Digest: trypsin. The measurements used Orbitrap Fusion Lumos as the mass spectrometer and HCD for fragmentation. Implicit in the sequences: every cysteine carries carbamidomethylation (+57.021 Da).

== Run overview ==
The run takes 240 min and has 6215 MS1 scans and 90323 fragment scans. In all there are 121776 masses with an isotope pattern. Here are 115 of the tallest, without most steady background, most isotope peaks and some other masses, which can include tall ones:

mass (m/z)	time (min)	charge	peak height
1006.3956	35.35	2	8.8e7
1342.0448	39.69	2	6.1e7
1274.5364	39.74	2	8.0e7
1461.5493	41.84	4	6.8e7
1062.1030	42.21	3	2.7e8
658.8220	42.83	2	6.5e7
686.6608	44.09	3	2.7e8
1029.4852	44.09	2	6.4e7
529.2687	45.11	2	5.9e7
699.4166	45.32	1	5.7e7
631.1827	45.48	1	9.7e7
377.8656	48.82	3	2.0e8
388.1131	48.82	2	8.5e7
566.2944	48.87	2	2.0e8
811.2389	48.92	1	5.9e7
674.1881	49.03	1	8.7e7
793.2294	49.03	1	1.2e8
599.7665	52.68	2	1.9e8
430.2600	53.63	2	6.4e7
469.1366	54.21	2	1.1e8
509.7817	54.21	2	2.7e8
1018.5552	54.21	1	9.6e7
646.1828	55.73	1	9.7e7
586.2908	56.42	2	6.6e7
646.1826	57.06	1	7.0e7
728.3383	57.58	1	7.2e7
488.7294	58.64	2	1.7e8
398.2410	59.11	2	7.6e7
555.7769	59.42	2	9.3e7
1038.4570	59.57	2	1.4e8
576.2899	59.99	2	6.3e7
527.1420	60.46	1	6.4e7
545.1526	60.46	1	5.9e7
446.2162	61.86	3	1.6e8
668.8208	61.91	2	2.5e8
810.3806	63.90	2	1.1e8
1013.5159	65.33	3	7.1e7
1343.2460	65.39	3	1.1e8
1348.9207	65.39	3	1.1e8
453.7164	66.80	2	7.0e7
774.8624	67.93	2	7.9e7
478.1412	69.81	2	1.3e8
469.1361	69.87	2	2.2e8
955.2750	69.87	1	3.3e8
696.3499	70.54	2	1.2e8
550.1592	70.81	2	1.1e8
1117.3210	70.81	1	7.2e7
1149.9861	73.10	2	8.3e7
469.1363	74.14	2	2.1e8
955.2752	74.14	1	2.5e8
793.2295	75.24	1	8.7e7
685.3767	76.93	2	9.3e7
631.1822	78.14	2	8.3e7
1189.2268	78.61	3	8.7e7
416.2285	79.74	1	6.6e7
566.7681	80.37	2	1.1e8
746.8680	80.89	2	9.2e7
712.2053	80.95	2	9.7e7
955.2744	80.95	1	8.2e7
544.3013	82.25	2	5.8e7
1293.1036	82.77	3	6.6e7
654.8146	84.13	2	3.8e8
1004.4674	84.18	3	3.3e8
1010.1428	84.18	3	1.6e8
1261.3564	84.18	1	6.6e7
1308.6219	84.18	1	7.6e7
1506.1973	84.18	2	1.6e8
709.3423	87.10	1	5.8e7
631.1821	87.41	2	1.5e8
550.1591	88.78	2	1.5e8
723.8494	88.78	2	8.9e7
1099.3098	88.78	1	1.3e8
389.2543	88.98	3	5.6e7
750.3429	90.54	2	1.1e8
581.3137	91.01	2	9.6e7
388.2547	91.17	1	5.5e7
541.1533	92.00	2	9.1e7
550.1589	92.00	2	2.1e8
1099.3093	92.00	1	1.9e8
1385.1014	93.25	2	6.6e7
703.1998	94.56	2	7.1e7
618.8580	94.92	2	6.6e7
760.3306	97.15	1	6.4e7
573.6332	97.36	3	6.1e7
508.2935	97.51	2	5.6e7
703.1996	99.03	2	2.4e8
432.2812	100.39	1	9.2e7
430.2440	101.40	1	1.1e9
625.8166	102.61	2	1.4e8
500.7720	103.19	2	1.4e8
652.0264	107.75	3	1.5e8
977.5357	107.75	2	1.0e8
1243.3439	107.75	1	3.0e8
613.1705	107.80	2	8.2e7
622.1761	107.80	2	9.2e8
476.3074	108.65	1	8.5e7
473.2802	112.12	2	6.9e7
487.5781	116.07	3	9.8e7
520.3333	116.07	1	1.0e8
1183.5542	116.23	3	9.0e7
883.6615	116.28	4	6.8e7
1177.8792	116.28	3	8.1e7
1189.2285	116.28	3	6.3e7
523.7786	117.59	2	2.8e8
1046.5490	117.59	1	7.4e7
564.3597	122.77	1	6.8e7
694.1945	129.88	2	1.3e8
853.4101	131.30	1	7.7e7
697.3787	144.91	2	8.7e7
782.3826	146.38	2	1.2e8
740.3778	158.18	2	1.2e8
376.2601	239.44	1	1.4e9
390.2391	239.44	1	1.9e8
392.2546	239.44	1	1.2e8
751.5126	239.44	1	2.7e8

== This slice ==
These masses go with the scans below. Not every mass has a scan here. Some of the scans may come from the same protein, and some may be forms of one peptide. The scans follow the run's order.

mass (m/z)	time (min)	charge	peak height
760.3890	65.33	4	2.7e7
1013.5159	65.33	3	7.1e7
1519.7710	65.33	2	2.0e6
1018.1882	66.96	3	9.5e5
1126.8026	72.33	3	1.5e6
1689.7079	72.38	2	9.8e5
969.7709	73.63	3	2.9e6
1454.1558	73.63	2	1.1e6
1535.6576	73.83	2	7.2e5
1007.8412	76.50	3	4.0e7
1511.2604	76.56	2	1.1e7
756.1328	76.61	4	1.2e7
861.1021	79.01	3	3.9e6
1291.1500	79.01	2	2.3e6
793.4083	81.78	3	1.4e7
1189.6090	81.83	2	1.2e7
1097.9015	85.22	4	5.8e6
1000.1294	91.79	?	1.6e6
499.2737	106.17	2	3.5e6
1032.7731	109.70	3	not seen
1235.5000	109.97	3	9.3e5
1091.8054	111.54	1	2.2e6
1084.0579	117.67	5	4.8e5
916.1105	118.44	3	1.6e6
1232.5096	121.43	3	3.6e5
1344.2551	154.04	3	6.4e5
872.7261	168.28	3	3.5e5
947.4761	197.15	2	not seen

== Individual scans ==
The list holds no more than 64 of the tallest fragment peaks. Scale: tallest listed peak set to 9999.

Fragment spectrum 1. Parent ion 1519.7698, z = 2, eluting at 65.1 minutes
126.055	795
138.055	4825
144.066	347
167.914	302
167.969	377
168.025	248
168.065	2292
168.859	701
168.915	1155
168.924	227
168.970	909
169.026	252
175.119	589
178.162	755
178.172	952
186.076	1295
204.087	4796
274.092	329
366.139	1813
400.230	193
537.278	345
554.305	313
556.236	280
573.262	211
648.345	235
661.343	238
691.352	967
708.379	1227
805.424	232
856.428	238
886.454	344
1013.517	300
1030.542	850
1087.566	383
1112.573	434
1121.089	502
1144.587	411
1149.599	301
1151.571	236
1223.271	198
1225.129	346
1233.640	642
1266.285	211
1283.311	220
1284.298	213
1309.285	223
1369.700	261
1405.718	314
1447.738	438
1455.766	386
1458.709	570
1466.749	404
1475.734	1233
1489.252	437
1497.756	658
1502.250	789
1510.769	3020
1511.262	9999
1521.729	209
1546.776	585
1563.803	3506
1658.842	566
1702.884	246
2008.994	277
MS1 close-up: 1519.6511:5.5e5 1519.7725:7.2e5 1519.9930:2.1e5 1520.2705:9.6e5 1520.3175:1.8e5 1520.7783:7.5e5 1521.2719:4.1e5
Peaks accounted for: 1511.262 = precursor-NH3++ | 1563.803 = y16 | 1510.769 = precursor-H2O++ | 1475.734 = b14 | 708.379 = y7 | 691.352 = y7-NH3 | 1030.542 = y10 | 1233.640 = y25++ | 175.119 = y1 | 1546.776 = y16-NH3 | 1458.709 = b14-NH3 | 1121.089 = y22++ | 1447.738 = a14 | 1112.573 = y22-NH3++ | 1144.587 = y12 | 1466.749 = y15 | 1087.566 = y11 | 1225.129 = y25-NH3++ | 537.278 = y5-NH3 | 554.305 = y5 | 1149.599 = y23++ | 1013.517 = y10-NH3 | 556.236 = b5-NH3 | 2008.994 = b20 | 1369.700 = y14 | 1702.884 = y17-NH3 | 573.262 = b5 | 400.230 = y3
Hits:
1. QTSQQPAGPPAQQRPPPQGGPPQPGPGPQR	0.90

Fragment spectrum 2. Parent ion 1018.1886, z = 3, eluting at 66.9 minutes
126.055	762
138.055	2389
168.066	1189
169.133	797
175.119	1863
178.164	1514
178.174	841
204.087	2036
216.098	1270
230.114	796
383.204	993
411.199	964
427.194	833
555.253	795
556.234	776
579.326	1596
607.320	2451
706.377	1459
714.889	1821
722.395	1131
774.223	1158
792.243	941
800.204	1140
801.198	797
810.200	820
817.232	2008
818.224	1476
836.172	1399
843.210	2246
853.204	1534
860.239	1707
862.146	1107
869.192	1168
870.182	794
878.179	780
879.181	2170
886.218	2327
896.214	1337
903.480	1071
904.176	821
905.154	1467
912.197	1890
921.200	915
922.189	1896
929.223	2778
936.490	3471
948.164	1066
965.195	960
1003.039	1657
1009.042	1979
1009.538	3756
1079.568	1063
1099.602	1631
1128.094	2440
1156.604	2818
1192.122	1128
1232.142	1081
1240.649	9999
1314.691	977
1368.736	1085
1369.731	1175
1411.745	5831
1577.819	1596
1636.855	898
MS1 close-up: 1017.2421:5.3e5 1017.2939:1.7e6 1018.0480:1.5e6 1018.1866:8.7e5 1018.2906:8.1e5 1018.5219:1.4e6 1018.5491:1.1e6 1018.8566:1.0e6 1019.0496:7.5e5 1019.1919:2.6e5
Peaks accounted for: -
Hits: no reliable match

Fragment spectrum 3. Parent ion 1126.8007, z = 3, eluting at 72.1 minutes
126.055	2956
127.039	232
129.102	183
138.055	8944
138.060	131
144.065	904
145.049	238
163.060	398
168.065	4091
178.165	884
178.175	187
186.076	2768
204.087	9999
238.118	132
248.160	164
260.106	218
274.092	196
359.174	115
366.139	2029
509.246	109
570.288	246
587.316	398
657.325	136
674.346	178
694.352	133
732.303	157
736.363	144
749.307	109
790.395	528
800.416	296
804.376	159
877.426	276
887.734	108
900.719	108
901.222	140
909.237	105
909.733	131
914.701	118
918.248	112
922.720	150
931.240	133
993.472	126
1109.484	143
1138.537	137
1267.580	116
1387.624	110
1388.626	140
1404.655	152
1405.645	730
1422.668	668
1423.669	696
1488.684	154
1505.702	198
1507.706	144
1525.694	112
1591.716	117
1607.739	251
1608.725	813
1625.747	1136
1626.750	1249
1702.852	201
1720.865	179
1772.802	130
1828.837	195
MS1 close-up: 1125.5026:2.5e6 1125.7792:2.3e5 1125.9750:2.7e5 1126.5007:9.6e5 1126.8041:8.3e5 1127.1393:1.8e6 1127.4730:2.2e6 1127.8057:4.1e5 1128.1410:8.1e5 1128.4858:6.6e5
Peaks accounted for: 204.087 = HexNAc | 138.055 = HexNAc fragment | 168.065 = HexNAc-2H2O | 186.076 = HexNAc-H2O | 366.139 = HexHexNAc | 1626.750 = Y1 13C | 1625.747 = Y1 | 144.065 = HexNAc fragment | 1423.669 = Y0 13C | 1422.668 = Y0 | 587.316 = y5 | 570.288 = y5-NH3 | 260.106 = b2 | 1828.837 = Y2 | 129.102 = y1-H2O | 674.346 = y6 | 248.160 = y2 | 732.303 = b6-NH3 | 657.325 = y6-NH3 | 359.174 = b3
Hits:
1. QMVENFSPNQTK with an N-glycan of about 1956 Da, composition not settled	0.90

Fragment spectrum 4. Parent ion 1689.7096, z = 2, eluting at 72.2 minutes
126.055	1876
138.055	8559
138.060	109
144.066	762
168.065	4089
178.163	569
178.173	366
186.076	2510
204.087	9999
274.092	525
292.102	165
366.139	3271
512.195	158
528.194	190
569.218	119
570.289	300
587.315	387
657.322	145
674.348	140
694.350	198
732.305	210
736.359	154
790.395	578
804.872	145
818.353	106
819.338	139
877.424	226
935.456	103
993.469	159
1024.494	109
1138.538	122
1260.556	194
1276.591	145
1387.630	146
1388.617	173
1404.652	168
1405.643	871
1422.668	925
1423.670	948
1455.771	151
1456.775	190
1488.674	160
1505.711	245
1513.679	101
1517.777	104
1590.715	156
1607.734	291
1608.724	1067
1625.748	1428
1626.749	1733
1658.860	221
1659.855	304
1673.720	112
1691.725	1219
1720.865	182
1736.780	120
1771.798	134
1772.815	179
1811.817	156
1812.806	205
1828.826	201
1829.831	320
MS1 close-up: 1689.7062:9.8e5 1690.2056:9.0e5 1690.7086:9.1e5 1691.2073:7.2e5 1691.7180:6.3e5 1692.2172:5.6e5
Peaks accounted for: 204.087 = HexNAc | 138.055 = HexNAc fragment | 168.065 = HexNAc-2H2O | 366.139 = HexHexNAc | 186.076 = HexNAc-H2O | 1626.749 = Y1 13C | 1625.748 = Y1 | 1423.670 = Y0 13C | 1422.668 = Y0 | 144.066 = HexNAc fragment | 587.315 = y5 | 1829.831 = Y2 13C | 570.289 = y5-NH3 | 732.305 = b6-NH3 | 1828.826 = Y2 | 528.194 = Hex2HexNAc | 1772.815 = Y1+Fuc 13C | 512.195 = HexHexNAcFuc | 1276.591 = y11-H2O | 657.322 = y6-NH3 | 674.348 = y6 | 819.338 = b7-NH3 | 1771.798 = Y1+Fuc | 818.353 = b7-H2O | 935.456 = y8
Hits:
1. QMVENFSPNQTK carrying about 1956 Da of N-glycan of unsettled composition	0.90

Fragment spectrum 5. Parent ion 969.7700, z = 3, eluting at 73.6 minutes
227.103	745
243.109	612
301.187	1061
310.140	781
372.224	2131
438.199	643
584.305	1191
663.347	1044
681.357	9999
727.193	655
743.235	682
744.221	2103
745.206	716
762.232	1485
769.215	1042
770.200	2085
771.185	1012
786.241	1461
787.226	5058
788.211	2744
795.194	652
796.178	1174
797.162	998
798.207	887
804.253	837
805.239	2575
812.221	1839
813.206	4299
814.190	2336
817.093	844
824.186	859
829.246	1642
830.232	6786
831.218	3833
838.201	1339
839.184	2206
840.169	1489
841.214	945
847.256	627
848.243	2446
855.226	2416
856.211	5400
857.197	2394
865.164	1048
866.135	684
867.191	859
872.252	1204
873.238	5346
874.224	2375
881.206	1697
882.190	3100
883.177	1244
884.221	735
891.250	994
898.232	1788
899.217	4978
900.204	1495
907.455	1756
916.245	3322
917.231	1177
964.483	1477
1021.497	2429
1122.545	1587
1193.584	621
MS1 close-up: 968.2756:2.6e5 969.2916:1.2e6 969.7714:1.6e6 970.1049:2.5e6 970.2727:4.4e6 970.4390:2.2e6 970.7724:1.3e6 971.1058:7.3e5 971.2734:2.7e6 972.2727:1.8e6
Peaks accounted for: 681.357 = y7 | 1021.497 = y11 | 372.224 = y4 | 907.455 = y9 | 1122.545 = y12 | 964.483 = y10 | 584.305 = y6 | 301.187 = y3 | 663.347 = y7-H2O | 1193.584 = y13 | 243.109 = b3
Hits:
1. GQGAGAGGGSGPGAAGAGSAGCTATGGPEPPDAGPK	0.90

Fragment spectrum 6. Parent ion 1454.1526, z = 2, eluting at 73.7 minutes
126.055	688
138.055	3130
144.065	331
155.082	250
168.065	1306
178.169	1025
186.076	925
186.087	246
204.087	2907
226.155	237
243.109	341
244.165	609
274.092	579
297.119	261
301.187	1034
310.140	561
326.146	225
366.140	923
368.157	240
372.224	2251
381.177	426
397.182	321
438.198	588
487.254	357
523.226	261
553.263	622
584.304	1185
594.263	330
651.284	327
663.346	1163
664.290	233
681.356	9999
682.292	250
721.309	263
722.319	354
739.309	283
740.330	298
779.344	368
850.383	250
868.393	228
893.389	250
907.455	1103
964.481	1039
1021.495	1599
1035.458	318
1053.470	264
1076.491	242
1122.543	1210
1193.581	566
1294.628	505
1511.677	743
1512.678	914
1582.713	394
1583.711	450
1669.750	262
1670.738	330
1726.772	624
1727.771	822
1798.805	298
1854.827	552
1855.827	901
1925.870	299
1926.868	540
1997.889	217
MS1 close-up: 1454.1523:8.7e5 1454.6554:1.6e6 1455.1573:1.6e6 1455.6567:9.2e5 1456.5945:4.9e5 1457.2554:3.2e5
Same neutral mass as scan 5, at another charge and at about the same time. Shared peaks include scan 5's y4, y6, y7, y9, y10, y11, y12 and y13.
Peaks accounted for: 681.356 = y7 | 372.224 = y4 | 1021.495 = y11 | 1122.543 = y12 | 584.304 = y6 | 663.346 = y7-H2O | 907.455 = y9 | 964.481 = y10 | 301.187 = y3 | 1512.678 = y16 13C | 1855.827 = y21 13C | 1727.771 = y19 13C | 1511.677 = y16 | 1726.772 = y19 | 244.165 = y2 | 438.198 = PPDAG internal | 1193.581 = y13 | 310.140 = PPD internal | 1854.827 = y21 | 1926.868 = y22 13C | 1294.628 = y14 | 1583.711 = y17 13C | 381.177 = GPEP internal | 1582.713 = y17 | 487.254 = y5 | 243.109 = b3 | 1035.458 = b15-H2O | 1925.870 = y22 | 739.309 = b11-H2O | 1053.470 = b15 | 1669.750 = y18 | 297.119 = b4-NH3 | 682.292 = b10-H2O | 893.389 = b13-H2O | 155.082 = GP internal | 186.087 = b2 | 226.155 = y2-H2O
Hits:
1. GQGAGAGGGSGPGAAGAGSAGCTATGGPEPPDAGPK	0.99

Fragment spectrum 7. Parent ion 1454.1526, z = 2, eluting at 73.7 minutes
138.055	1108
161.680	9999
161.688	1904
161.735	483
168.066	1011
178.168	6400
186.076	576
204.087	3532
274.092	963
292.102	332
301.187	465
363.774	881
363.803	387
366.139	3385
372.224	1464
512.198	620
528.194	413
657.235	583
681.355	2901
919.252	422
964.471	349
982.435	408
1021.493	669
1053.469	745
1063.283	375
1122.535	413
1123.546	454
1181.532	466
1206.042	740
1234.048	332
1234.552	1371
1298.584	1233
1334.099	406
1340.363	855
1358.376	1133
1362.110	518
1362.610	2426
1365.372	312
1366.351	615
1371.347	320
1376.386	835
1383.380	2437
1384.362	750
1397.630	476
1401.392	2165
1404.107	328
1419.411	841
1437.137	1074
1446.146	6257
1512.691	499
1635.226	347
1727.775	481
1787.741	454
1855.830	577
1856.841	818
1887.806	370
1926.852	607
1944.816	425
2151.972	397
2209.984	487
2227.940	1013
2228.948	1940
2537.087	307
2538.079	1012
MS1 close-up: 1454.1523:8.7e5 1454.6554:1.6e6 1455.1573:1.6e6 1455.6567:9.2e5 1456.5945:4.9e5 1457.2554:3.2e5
Same precursor as scan 6 and at about the same time. Recurring here: that scan's b15, y3, y4, y7, y10, y11 and y12.
Peaks accounted for: 681.355 = y7 | 372.224 = y4 | 1053.469 = b15 | 1021.493 = y11 | 1181.532 = b17 | 301.187 = y3 | 1123.546 = y12 13C | 1122.535 = y12 | 982.435 = b14 | 964.471 = y10
Hits:
1. GQGAGAGGGSGPGAAGAGSAGCTATGGPEPPDAGPK	0.90

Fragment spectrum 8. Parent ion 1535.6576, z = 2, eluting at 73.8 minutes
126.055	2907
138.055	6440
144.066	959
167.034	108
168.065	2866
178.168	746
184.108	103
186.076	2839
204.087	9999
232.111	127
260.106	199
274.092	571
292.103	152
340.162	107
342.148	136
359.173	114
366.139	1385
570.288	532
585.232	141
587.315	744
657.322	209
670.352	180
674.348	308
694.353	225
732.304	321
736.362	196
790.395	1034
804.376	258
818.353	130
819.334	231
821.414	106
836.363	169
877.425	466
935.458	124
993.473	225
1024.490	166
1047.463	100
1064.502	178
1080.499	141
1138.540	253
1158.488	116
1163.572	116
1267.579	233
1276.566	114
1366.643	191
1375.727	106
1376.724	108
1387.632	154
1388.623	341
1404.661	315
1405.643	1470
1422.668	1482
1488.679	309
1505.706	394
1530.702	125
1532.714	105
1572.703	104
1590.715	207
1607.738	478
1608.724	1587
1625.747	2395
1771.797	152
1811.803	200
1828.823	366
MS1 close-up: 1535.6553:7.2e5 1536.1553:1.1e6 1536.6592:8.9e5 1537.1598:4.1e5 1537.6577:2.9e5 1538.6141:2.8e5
Peaks accounted for: 204.087 = HexNAc | 138.055 = HexNAc fragment | 168.065 = HexNAc-2H2O | 186.076 = HexNAc-H2O | 1625.747 = Y1 | 1422.668 = Y0 | 366.139 = HexHexNAc | 144.066 = HexNAc fragment | 587.315 = y5 | 570.288 = y5-NH3 | 1828.823 = Y2 | 732.304 = b6-NH3 | 674.348 = y6 | 819.334 = b7-NH3 | 657.322 = y6-NH3 | 260.106 = b2 | 1064.502 = y9 | 836.363 = b7 | 1771.797 = Y1+Fuc | 585.232 = b5-NH3 | 342.148 = b3-NH3 | 818.353 = b7-H2O | 232.111 = a2 | 935.458 = y8 | 1158.488 = b10-NH3 | 1163.572 = y10 | 1276.566 = b11 | 359.173 = b3 | 340.162 = PNQ internal | 821.414 = y7 | 1047.463 = b9
Hits:
1. QMVENFSPNQTK carrying about 1648 Da of N-glycan of unsettled composition	0.90

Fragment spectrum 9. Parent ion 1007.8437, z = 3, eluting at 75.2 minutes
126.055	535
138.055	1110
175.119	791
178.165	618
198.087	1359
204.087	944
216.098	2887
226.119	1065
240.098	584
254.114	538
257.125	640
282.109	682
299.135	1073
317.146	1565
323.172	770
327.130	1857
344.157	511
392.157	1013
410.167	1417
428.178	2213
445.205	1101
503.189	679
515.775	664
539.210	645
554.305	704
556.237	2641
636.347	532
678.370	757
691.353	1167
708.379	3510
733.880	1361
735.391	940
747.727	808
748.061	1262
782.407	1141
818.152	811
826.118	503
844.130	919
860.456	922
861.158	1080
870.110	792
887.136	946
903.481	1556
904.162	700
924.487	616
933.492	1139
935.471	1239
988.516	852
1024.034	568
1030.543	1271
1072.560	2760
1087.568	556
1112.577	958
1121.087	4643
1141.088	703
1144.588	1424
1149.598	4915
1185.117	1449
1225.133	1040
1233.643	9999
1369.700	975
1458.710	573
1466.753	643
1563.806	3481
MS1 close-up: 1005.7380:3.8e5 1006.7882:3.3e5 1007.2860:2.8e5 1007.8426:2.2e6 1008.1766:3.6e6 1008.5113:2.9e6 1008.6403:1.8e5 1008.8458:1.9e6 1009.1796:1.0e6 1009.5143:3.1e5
Relative to scan 1, this peptide measures about 17.02 Da lighter. Shared peaks include scan 1's y11, y12, y14, y15, y16, y22++, y23++ and y25++. Shifted by that mass: that scan's b5 to 556.237, b14 to 1458.710.
Peaks accounted for: 1233.643 = y25++ | 1149.598 = y23++ | 1121.087 = y22++ | 708.379 = y7 | 1563.806 = y16 | 216.098 = SQ internal | 1072.560 = y21++ | 556.237 = b5 | 428.178 = b4 | 317.146 = TSQ internal | 1185.117 = y24++ | 1144.588 = y12 | 410.167 = b4-H2O | 733.880 = y15++ | 198.087 = SQ-H2O internal | 1030.543 = y10 | 691.353 = y7-NH3 | 782.407 = y16++ | 933.492 = y9 | 445.205 = TSQQ internal | 299.135 = TSQ-H2O internal | 226.119 = QP internal | 1225.133 = y25-NH3++ | 1369.700 = y14 | 1112.577 = y22-NH3++ | 860.456 = y17++ | 988.516 = y19++ | 175.119 = y1 | 323.172 = PPQ internal | 678.370 = PPAQQR internal | 554.305 = y5 | 1141.088 = y23-NH3++ | 282.109 = b3-H2O | 515.775 = y10++ | 539.210 = b5-NH3 | 1466.753 = y15 | 257.125 = QQ internal | 924.487 = y18++ | 1458.710 = b14 | 1024.034 = y20++ | 1087.568 = y11 | 344.157 = SQQ internal
Hits:
1. [Gln->pyro-Glu]-QTSQQPAGPPAQQRPPPQGGPPQPGPGPQR	0.99

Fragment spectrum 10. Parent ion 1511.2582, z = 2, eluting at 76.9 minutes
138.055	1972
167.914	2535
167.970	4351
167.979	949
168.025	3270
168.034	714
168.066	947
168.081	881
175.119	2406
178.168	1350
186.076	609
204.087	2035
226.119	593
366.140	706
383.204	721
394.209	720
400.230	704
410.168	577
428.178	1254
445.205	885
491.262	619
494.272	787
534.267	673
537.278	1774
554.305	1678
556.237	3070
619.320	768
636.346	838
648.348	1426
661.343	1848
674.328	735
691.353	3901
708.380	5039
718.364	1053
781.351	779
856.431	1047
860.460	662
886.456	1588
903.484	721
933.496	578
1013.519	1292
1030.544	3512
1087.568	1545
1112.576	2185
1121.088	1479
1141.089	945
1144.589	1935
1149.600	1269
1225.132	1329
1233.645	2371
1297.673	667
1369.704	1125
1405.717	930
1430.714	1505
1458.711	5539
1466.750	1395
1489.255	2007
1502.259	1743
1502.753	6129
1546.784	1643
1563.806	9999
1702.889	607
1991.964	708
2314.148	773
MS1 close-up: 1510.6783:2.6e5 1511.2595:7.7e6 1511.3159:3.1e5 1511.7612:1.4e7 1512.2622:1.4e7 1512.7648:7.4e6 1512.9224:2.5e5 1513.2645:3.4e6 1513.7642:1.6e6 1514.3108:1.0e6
Same neutral mass as scan 9, in a different charge state, but 2 min later. Shared peaks include scan 9's y12, y14, y15, y16, y17++, y22++, y23++ and y25++.
Peaks accounted for: 1563.806 = y16 | 1502.753 = precursor-NH3++ | 1458.711 = b14 | 708.380 = y7 | 691.353 = y7-NH3 | 1030.544 = y10 | 556.237 = b5 | 175.119 = y1 | 1233.645 = y25++ | 1112.576 = y22-NH3++ | 1144.589 = y12 | 537.278 = y5-NH3 | 1502.259 = precursor-H2O++ | 554.305 = y5 | 1546.784 = y16-NH3 | 1087.568 = y11 | 1430.714 = a14 | 1121.088 = y22++ | 1466.750 = y15 | 1225.132 = y25-NH3++ | 1013.519 = y10-NH3 | 1149.600 = y23++ | 428.178 = b4 | 1369.704 = y14 | 1141.089 = y23-NH3++ | 445.205 = TSQQ internal | 781.351 = b8 | 2314.148 = b23 | 383.204 = y3-NH3 | 394.209 = PPAQ internal | 1991.964 = b20 | 400.230 = y3 | 534.267 = PPPQGG internal | 1297.673 = y26++ | 860.460 = y17++ | 491.262 = PAGPPA internal | 1702.889 = y17-NH3 | 226.119 = QP internal | 933.496 = y9 | 410.168 = b4-H2O
Hits:
1. [Gln->pyro-Glu]-QTSQQPAGPPAQQRPPPQGGPPQPGPGPQR	0.99

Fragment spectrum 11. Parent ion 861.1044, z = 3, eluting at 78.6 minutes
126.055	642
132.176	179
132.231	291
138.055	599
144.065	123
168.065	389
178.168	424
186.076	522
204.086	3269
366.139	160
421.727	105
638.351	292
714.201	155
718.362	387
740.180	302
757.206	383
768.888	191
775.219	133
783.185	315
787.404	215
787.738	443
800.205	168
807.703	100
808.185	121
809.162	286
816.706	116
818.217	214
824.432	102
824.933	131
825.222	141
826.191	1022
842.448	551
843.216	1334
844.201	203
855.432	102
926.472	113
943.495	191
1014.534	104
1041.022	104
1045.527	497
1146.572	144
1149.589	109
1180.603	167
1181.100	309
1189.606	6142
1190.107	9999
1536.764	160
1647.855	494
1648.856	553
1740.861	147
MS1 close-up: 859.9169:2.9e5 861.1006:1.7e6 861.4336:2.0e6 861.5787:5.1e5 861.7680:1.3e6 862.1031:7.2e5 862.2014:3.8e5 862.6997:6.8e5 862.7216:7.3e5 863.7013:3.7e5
Peaks accounted for: 842.448 = y8 | 638.351 = b7 | 943.495 = y9 | 926.472 = y9-NH3 | 1149.589 = b12 | 421.727 = y8++ | 1014.534 = y10 | 824.432 = y8-H2O | 855.432 = precursor-NH3+++
Hits:
1. LPSPTAAPQQSAS[HexNAc]QATPVTQGQGR	0.25

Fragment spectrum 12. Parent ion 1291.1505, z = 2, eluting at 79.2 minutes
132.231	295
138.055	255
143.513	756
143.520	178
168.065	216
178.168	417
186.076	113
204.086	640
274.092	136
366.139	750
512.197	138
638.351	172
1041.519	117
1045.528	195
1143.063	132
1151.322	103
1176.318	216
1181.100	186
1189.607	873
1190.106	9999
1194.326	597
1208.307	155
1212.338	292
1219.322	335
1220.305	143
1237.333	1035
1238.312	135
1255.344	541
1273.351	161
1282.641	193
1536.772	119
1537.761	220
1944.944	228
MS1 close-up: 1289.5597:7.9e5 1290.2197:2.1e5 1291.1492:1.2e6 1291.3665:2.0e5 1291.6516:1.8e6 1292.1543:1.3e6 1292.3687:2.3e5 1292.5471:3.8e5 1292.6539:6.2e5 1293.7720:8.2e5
Peaks accounted for: 1045.528 = y8 | 1282.641 = precursor-NH3++ | 638.351 = b7 | 1536.772 = b16
Hits:
1. LPSPTAAPQQSASQATPVT[HexNAc]QGQGR	0.35

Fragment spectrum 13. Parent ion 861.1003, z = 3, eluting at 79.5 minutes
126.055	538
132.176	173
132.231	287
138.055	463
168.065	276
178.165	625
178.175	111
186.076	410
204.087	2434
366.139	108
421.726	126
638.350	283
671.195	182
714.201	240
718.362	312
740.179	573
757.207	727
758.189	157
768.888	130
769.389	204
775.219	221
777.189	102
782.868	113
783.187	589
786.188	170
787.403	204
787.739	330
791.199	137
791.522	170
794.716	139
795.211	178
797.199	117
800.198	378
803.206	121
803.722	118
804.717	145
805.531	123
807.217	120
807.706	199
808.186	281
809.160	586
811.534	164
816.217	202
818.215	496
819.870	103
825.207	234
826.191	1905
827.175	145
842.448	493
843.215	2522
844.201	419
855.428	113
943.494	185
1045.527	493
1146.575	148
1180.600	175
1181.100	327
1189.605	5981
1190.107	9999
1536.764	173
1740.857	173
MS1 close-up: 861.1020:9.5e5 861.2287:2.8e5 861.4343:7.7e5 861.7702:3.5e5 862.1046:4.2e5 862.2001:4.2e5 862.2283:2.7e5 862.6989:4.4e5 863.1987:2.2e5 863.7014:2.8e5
Peaks accounted for: 1045.527 = y8 | 638.350 = b7 | 1536.764 = b16 | 1146.575 = y9 | 855.428 = precursor-NH3+++
Hits:
1. LPSPTAAPQQSASQATPVT[HexNAc]QGQGR	0.25
2. LPSPTAAPQQSASQAT[HexNAc]PVTQGQGR	0.10

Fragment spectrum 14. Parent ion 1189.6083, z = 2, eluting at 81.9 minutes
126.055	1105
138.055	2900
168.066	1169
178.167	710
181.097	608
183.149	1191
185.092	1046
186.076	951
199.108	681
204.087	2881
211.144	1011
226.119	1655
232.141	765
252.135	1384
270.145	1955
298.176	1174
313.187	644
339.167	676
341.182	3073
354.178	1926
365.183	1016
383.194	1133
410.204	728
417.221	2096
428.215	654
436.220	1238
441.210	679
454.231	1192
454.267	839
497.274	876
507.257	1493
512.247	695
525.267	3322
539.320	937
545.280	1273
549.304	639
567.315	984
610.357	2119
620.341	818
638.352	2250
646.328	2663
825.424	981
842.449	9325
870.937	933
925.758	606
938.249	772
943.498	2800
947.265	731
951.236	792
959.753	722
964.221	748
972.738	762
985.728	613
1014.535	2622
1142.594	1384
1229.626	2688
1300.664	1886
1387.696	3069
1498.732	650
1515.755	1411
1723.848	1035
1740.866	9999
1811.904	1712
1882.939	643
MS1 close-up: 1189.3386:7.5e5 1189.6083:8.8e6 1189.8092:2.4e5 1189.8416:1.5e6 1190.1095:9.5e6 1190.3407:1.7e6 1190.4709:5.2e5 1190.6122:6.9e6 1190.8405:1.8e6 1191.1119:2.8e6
Peaks accounted for: 1740.866 = y17 | 842.449 = y8 | 525.267 = PSPTAA internal | 341.182 = PTAA internal | 1387.696 = y14 | 943.498 = y9 | 1229.626 = y12 | 646.328 = y6 | 1014.535 = y10 | 638.352 = b7 | 610.357 = a7 | 417.221 = y4 | 270.145 = PTA internal | 354.178 = PQQ internal | 1300.664 = y13 | 1811.904 = y18 | 226.119 = PQ internal | 1515.755 = y15 | 252.135 = PTA-H2O internal | 1142.594 = y11 | 545.280 = y5 | 454.231 = PSPTA internal | 183.149 = a2 | 298.176 = b3 | 383.194 = PSPT internal | 185.092 = PS internal | 1723.848 = y17-NH3 | 211.144 = b2 | 567.315 = b6 | 825.424 = y8-NH3 | 539.320 = a6 | 870.937 = y17++ | 620.341 = b7-H2O | 232.141 = y2 | 512.247 = PQQSA internal | 199.108 = PT internal | 441.210 = PQQS internal | 1498.732 = y15-NH3 | 1882.939 = y19 | 549.304 = b6-H2O | 181.097 = PT-H2O internal
Hits:
1. LPSPTAAPQQSASQATPVTQGQGR	0.99

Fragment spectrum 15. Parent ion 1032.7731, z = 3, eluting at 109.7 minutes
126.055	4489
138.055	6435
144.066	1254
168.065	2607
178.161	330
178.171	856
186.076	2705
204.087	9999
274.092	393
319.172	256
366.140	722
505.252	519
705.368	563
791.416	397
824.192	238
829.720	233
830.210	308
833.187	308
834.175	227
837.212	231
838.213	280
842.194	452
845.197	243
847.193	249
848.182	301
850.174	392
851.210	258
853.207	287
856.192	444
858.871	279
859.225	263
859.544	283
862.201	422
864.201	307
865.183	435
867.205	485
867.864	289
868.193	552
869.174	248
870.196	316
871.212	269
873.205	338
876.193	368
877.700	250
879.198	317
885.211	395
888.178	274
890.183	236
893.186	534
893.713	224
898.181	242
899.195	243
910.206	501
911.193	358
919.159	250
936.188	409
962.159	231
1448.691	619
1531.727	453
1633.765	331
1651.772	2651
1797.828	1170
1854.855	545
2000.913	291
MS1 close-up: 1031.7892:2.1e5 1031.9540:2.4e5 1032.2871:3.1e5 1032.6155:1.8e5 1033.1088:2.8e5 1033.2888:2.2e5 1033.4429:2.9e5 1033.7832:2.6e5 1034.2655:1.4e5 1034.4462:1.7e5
Peaks accounted for: 204.087 = HexNAc | 138.055 = HexNAc fragment | 186.076 = HexNAc-H2O | 1651.772 = Y1 | 168.065 = HexNAc-2H2O | 144.066 = HexNAc fragment | 1797.828 = Y1+Fuc | 366.140 = HexHexNAc | 1448.691 = Y0 | 705.368 = y6 | 1854.855 = Y2 | 505.252 = y4 | 2000.913 = Y2+Fuc | 319.172 = y3
Hits:
1. ETWNN[Glycan:HexNAc5Hex3Fuc1]VTVWGSR	0.90

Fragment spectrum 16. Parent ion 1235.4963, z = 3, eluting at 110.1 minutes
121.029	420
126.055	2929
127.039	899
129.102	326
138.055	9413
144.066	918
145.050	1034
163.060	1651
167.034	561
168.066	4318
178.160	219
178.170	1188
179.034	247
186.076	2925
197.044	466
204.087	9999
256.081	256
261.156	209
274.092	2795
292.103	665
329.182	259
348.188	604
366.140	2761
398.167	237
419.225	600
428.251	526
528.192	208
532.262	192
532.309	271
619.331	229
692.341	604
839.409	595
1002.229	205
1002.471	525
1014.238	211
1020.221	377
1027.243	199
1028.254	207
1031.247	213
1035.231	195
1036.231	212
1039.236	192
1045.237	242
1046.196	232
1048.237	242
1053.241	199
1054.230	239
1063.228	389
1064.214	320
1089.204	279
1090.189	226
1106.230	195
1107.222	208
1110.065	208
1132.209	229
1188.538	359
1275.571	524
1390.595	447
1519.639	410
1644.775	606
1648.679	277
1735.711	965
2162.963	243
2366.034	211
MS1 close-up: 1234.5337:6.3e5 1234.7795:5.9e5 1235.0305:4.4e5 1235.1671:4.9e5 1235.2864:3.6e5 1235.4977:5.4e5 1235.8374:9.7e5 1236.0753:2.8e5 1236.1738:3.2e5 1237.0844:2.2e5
Peaks accounted for: 204.087 = HexNAc | 138.055 = HexNAc fragment | 168.066 = HexNAc-2H2O | 186.076 = HexNAc-H2O | 366.140 = HexHexNAc | 1735.711 = y15 | 144.066 = HexNAc fragment | 348.188 = y3 | 692.341 = y6 | 419.225 = y4 | 839.409 = y7 | 428.251 = b4 | 1002.471 = y8 | 1275.571 = y11 | 1390.595 = y12 | 1519.639 = y13 | 1188.538 = y10 | 129.102 = y1-H2O | 1648.679 = y14 | 532.309 = y5 | 329.182 = b3 | 2162.963 = Y0 | 2366.034 = Y1 | 261.156 = y2 | 528.192 = Hex2HexNAc
Hits:
1. ITNVSEEDSGEYFCLASNK, glycosylated (about 1541 Da of glycan, composition uncertain), taking the precursor as the M+1 isotope peak	0.90

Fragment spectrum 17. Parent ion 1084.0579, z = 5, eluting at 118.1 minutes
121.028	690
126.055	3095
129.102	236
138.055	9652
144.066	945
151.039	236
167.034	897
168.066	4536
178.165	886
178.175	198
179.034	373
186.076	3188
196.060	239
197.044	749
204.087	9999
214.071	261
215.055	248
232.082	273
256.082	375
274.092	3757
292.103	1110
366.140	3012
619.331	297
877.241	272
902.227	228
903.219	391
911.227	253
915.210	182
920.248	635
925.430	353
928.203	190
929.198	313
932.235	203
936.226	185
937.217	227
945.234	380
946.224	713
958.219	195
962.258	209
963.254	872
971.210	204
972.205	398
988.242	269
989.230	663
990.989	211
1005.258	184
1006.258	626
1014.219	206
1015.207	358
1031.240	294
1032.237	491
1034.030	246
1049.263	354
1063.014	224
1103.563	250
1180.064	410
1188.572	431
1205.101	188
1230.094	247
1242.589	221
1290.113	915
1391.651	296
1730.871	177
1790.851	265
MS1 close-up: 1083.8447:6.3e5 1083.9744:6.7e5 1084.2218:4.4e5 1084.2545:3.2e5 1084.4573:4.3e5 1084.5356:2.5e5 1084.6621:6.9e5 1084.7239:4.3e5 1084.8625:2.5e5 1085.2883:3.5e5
Peaks accounted for: -
Hits: unknown

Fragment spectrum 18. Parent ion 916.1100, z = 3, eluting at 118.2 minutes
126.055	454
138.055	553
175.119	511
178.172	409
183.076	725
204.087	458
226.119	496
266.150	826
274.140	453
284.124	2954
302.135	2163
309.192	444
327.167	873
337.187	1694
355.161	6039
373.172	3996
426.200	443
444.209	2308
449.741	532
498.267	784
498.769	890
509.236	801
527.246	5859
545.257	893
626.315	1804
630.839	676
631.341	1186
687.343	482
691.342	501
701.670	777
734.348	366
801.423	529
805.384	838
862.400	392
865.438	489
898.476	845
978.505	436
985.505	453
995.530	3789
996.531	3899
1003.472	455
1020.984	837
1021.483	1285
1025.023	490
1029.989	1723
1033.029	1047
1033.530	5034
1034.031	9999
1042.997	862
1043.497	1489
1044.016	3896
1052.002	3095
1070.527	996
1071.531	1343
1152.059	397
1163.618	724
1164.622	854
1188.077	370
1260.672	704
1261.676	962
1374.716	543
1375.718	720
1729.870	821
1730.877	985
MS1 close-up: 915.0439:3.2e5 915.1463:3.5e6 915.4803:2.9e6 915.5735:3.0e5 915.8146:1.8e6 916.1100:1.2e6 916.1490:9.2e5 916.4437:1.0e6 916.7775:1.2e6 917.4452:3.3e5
Peaks accounted for: 996.531 = y9 13C | 995.530 = y9 | 1033.029 = y22++ | 1261.676 = y12 13C | 498.769 = y9++ 13C | 1164.622 = y11 13C | 898.476 = y8 | 498.267 = y9++ | 1163.618 = y11 | 1375.718 = y14 13C | 1260.672 = y12 | 630.839 = y12++ | 1374.716 = y14 | 449.741 = y8++ | 801.423 = y7 | 175.119 = y1 | 687.343 = y6-NH3 | 978.505 = y9-NH3
Hits:
1. S[Phospho]ATAATVPPAAPAGEGGPPAPPPNLTSNR	0.70
2. SAT[Phospho]AATVPPAAPAGEGGPPAPPPNLTSNR	0.10
3. SATAAT[Phospho]VPPAAPAGEGGPPAPPPNLTSNR	0.05

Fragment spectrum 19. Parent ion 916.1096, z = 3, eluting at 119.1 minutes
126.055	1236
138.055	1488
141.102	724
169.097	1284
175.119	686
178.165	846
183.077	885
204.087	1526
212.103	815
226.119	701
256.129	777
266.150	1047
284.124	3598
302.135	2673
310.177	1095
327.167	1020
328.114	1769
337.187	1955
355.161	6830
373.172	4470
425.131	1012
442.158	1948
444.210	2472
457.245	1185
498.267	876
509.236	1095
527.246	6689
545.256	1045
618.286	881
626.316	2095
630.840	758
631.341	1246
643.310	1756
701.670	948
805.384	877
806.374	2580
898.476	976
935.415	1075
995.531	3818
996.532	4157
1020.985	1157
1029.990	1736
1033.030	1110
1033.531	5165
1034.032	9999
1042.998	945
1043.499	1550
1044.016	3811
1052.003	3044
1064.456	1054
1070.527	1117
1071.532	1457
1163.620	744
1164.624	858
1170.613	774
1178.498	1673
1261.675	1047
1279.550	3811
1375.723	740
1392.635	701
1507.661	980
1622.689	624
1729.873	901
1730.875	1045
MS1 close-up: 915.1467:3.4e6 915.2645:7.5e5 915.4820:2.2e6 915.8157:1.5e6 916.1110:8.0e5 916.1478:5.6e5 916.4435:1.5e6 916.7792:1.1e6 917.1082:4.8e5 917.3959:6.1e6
Peaks accounted for: 996.532 = y9 13C | 995.531 = y9 | 1033.030 = y22++ | 898.476 = y8 | 498.267 = y9++ | 1164.624 = y11 13C | 630.840 = y12++ | 1163.620 = y11 | 175.119 = y1
Hits:
1. S[Phospho]ATAATVPPAAPAGEGGPPAPPPNLTSNR	0.45
2. SAT[Phospho]AATVPPAAPAGEGGPPAPPPNLTSNR	0.05
3. SATAAT[Phospho]VPPAAPAGEGGPPAPPPNLTSNR	0.05

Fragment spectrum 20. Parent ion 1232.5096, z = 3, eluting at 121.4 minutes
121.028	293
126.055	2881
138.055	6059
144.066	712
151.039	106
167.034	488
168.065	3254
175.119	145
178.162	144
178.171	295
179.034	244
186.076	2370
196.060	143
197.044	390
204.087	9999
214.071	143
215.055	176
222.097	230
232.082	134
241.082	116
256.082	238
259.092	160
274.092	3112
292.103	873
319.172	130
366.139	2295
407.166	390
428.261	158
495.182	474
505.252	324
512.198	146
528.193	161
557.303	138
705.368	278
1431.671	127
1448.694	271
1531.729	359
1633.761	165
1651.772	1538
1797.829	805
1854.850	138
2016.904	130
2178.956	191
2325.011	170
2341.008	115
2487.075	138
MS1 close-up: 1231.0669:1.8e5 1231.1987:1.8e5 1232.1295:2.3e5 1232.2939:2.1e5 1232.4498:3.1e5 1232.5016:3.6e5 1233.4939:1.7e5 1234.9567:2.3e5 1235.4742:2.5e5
Peaks accounted for: 204.087 = HexNAc | 138.055 = HexNAc fragment | 168.065 = HexNAc-2H2O | 274.092 = NeuAc-H2O | 186.076 = HexNAc-H2O | 366.139 = HexHexNAc | 1651.772 = Y1 | 292.103 = NeuAc | 1797.829 = Y1+Fuc | 144.066 = HexNAc fragment | 505.252 = y4 | 705.368 = y6 | 1448.694 = Y0 | 2178.956 = Y4 | 528.193 = Hex2HexNAc | 512.198 = HexHexNAcFuc | 175.119 = y1 | 1854.850 = Y2 | 2016.904 = Y3 | 319.172 = y3 | 2341.008 = Y5
Hits:
1. ETWNNVTVWGSR plus an N-glycan near 2247 Da; its composition is open	0.90

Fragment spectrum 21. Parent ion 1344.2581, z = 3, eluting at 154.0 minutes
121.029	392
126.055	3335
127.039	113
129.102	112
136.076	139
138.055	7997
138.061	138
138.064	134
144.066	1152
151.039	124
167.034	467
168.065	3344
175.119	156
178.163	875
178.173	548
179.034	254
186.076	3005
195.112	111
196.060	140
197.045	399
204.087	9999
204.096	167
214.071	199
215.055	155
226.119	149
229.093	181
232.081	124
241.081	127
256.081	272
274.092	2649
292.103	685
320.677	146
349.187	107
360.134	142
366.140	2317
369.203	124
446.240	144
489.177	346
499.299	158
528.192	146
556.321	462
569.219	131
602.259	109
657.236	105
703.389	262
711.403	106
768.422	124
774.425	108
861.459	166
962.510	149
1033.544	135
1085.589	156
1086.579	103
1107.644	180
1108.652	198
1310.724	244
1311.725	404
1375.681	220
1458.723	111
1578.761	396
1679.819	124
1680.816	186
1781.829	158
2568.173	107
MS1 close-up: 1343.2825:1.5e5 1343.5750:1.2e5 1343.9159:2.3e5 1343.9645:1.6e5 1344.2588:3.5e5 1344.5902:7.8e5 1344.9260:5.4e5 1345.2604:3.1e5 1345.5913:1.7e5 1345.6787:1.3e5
Peaks accounted for: -
Hits: not identified

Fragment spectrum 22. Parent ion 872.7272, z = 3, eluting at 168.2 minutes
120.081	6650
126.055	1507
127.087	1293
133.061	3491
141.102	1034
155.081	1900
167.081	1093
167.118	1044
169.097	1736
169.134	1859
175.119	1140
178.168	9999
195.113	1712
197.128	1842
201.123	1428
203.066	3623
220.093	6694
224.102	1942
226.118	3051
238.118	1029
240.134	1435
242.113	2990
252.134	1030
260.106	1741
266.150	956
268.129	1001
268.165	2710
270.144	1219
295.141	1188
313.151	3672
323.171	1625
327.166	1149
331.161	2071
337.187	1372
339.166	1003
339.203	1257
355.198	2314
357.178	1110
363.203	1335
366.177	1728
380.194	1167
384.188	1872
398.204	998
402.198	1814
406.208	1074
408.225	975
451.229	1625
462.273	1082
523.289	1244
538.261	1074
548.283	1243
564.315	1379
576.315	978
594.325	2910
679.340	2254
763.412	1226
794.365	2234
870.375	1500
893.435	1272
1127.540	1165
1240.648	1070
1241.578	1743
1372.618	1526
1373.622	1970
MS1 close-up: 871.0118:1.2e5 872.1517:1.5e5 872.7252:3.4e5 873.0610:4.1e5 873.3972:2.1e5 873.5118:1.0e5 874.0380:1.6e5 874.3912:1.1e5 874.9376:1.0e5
Peaks accounted for: 220.093 = y2 | 120.081 = F immonium | 313.151 = b4-H2O | 203.066 = y2-NH3 | 133.061 = y1 | 242.113 = b3-H2O | 268.165 = APV internal | 355.198 = PVAS internal | 331.161 = b4 | 384.188 = b5-H2O | 402.198 = b5 | 1241.578 = b14-H2O | 240.134 = AAP internal | 337.187 = PAAP internal | 339.203 = AAPV internal | 523.289 = PVASPA internal | 327.166 = ASPA internal
Hits:
1. ASTAAPVASPAAPS[Phospho]PGSSGGGGFFSSLSN	0.20
2. ASTAAPVASPAAPSPGSSGGGGFFS[Phospho]SLSN	0.15
3. ASTAAPVAS[Phospho]PAAPSPGSSGGGGFFSSLSN	0.10
4. ASTAAPVASPAAPSPGSSGGGGFFSS[Phospho]LSN	0.05

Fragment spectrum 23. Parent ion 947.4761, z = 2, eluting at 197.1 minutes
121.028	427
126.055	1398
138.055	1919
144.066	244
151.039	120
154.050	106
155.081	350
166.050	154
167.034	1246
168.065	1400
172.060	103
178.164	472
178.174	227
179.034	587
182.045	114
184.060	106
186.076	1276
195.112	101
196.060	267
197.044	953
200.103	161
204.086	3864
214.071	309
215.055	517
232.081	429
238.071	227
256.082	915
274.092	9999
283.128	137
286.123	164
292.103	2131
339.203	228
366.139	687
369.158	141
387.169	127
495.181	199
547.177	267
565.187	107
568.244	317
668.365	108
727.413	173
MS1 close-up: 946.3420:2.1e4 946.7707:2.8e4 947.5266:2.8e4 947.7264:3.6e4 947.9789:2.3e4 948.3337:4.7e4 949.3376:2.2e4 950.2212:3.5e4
Peaks accounted for: 568.244 = y5 | 200.103 = b2 | 283.128 = y2
Hits:
1. AQAQPIQLTDLFPGMTY	0.30

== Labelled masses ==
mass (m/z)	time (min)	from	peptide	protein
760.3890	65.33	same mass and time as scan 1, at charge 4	QTSQQPAGPPAQQRPPPQGGPPQPGPGPQR	Syn1
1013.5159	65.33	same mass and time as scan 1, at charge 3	QTSQQPAGPPAQQRPPPQGGPPQPGPGPQR	Syn1
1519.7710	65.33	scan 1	QTSQQPAGPPAQQRPPPQGGPPQPGPGPQR	Syn1
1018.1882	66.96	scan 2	unlabelled	-
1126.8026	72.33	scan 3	QMVENFSPNQTK plus an N-glycan near 1956 Da; its composition is open	Nfasc
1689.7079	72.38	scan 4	QMVENFSPNQTK carrying about 1956 Da of N-glycan of unsettled composition	Nfasc
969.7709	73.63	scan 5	GQGAGAGGGSGPGAAGAGSAGCTATGGPEPPDAGPK	Grm5
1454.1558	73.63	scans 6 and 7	GQGAGAGGGSGPGAAGAGSAGCTATGGPEPPDAGPK	Grm5
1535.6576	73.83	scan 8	QMVENFSPNQTK, glycosylated (about 1648 Da of glycan, composition uncertain)	Nfasc
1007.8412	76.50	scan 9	[Gln->pyro-Glu]-QTSQQPAGPPAQQRPPPQGGPPQPGPGPQR	Syn1
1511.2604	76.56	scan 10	[Gln->pyro-Glu]-QTSQQPAGPPAQQRPPPQGGPPQPGPGPQR	Syn1
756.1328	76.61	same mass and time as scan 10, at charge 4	[Gln->pyro-Glu]-QTSQQPAGPPAQQRPPPQGGPPQPGPGPQR	Syn1
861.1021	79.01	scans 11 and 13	LPSPTAAPQQSASQATPVT[HexNAc]QGQGR (only a guess)	Syn1, if the peptide is right
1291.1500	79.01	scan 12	LPSPTAAPQQSASQATPVT[HexNAc]QGQGR (only a guess)	Syn1, if the peptide is right
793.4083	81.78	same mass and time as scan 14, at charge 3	LPSPTAAPQQSASQATPVTQGQGR	Syn1
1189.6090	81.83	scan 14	LPSPTAAPQQSASQATPVTQGQGR	Syn1
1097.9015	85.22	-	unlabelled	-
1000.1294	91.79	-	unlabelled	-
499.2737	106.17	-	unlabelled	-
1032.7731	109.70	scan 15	ETWNN[Glycan:HexNAc5Hex3Fuc1]VTVWGSR	Nfasc
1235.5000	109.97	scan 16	ITNVSEEDSGEYFCLASNK plus an N-glycan near 1541 Da; its composition is open, taking the precursor as the M+1 isotope peak	Nfasc
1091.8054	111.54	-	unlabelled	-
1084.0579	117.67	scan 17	unlabelled	-
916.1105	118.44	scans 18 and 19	S[Phospho]ATAATVPPAAPAGEGGPPAPPPNLTSNR (site uncertain)	Vamp2
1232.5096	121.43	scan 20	ETWNNVTVWGSR carrying about 2247 Da of N-glycan of unsettled composition	Nfasc
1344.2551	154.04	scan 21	unlabelled	-
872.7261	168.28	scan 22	ASTAAPVASPAAPS[Phospho]PGSSGGGGFFSSLSN (only a guess)	Syn1, if the peptide is right
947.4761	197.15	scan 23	AQAQPIQLTDLFPGMTY (only a guess)	Nfasc, if the peptide is right

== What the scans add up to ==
- Scans 1, 9, 10 and 14: 2 peptides of Synapsin-1 (Syn1, O88935). These scans cover residues 447-476 and 508-531 of its 706 residues. Scans 11, 12, 13 and 22 may belong here too.
- Scans 3, 4, 8, 15, 16 and 20: 3 peptides of Neurofascin (Nfasc, Q810U3). These scans cover residues 303-321, 774-785 and 873-884 of its 1240 residues. Scan 23 may belong here too.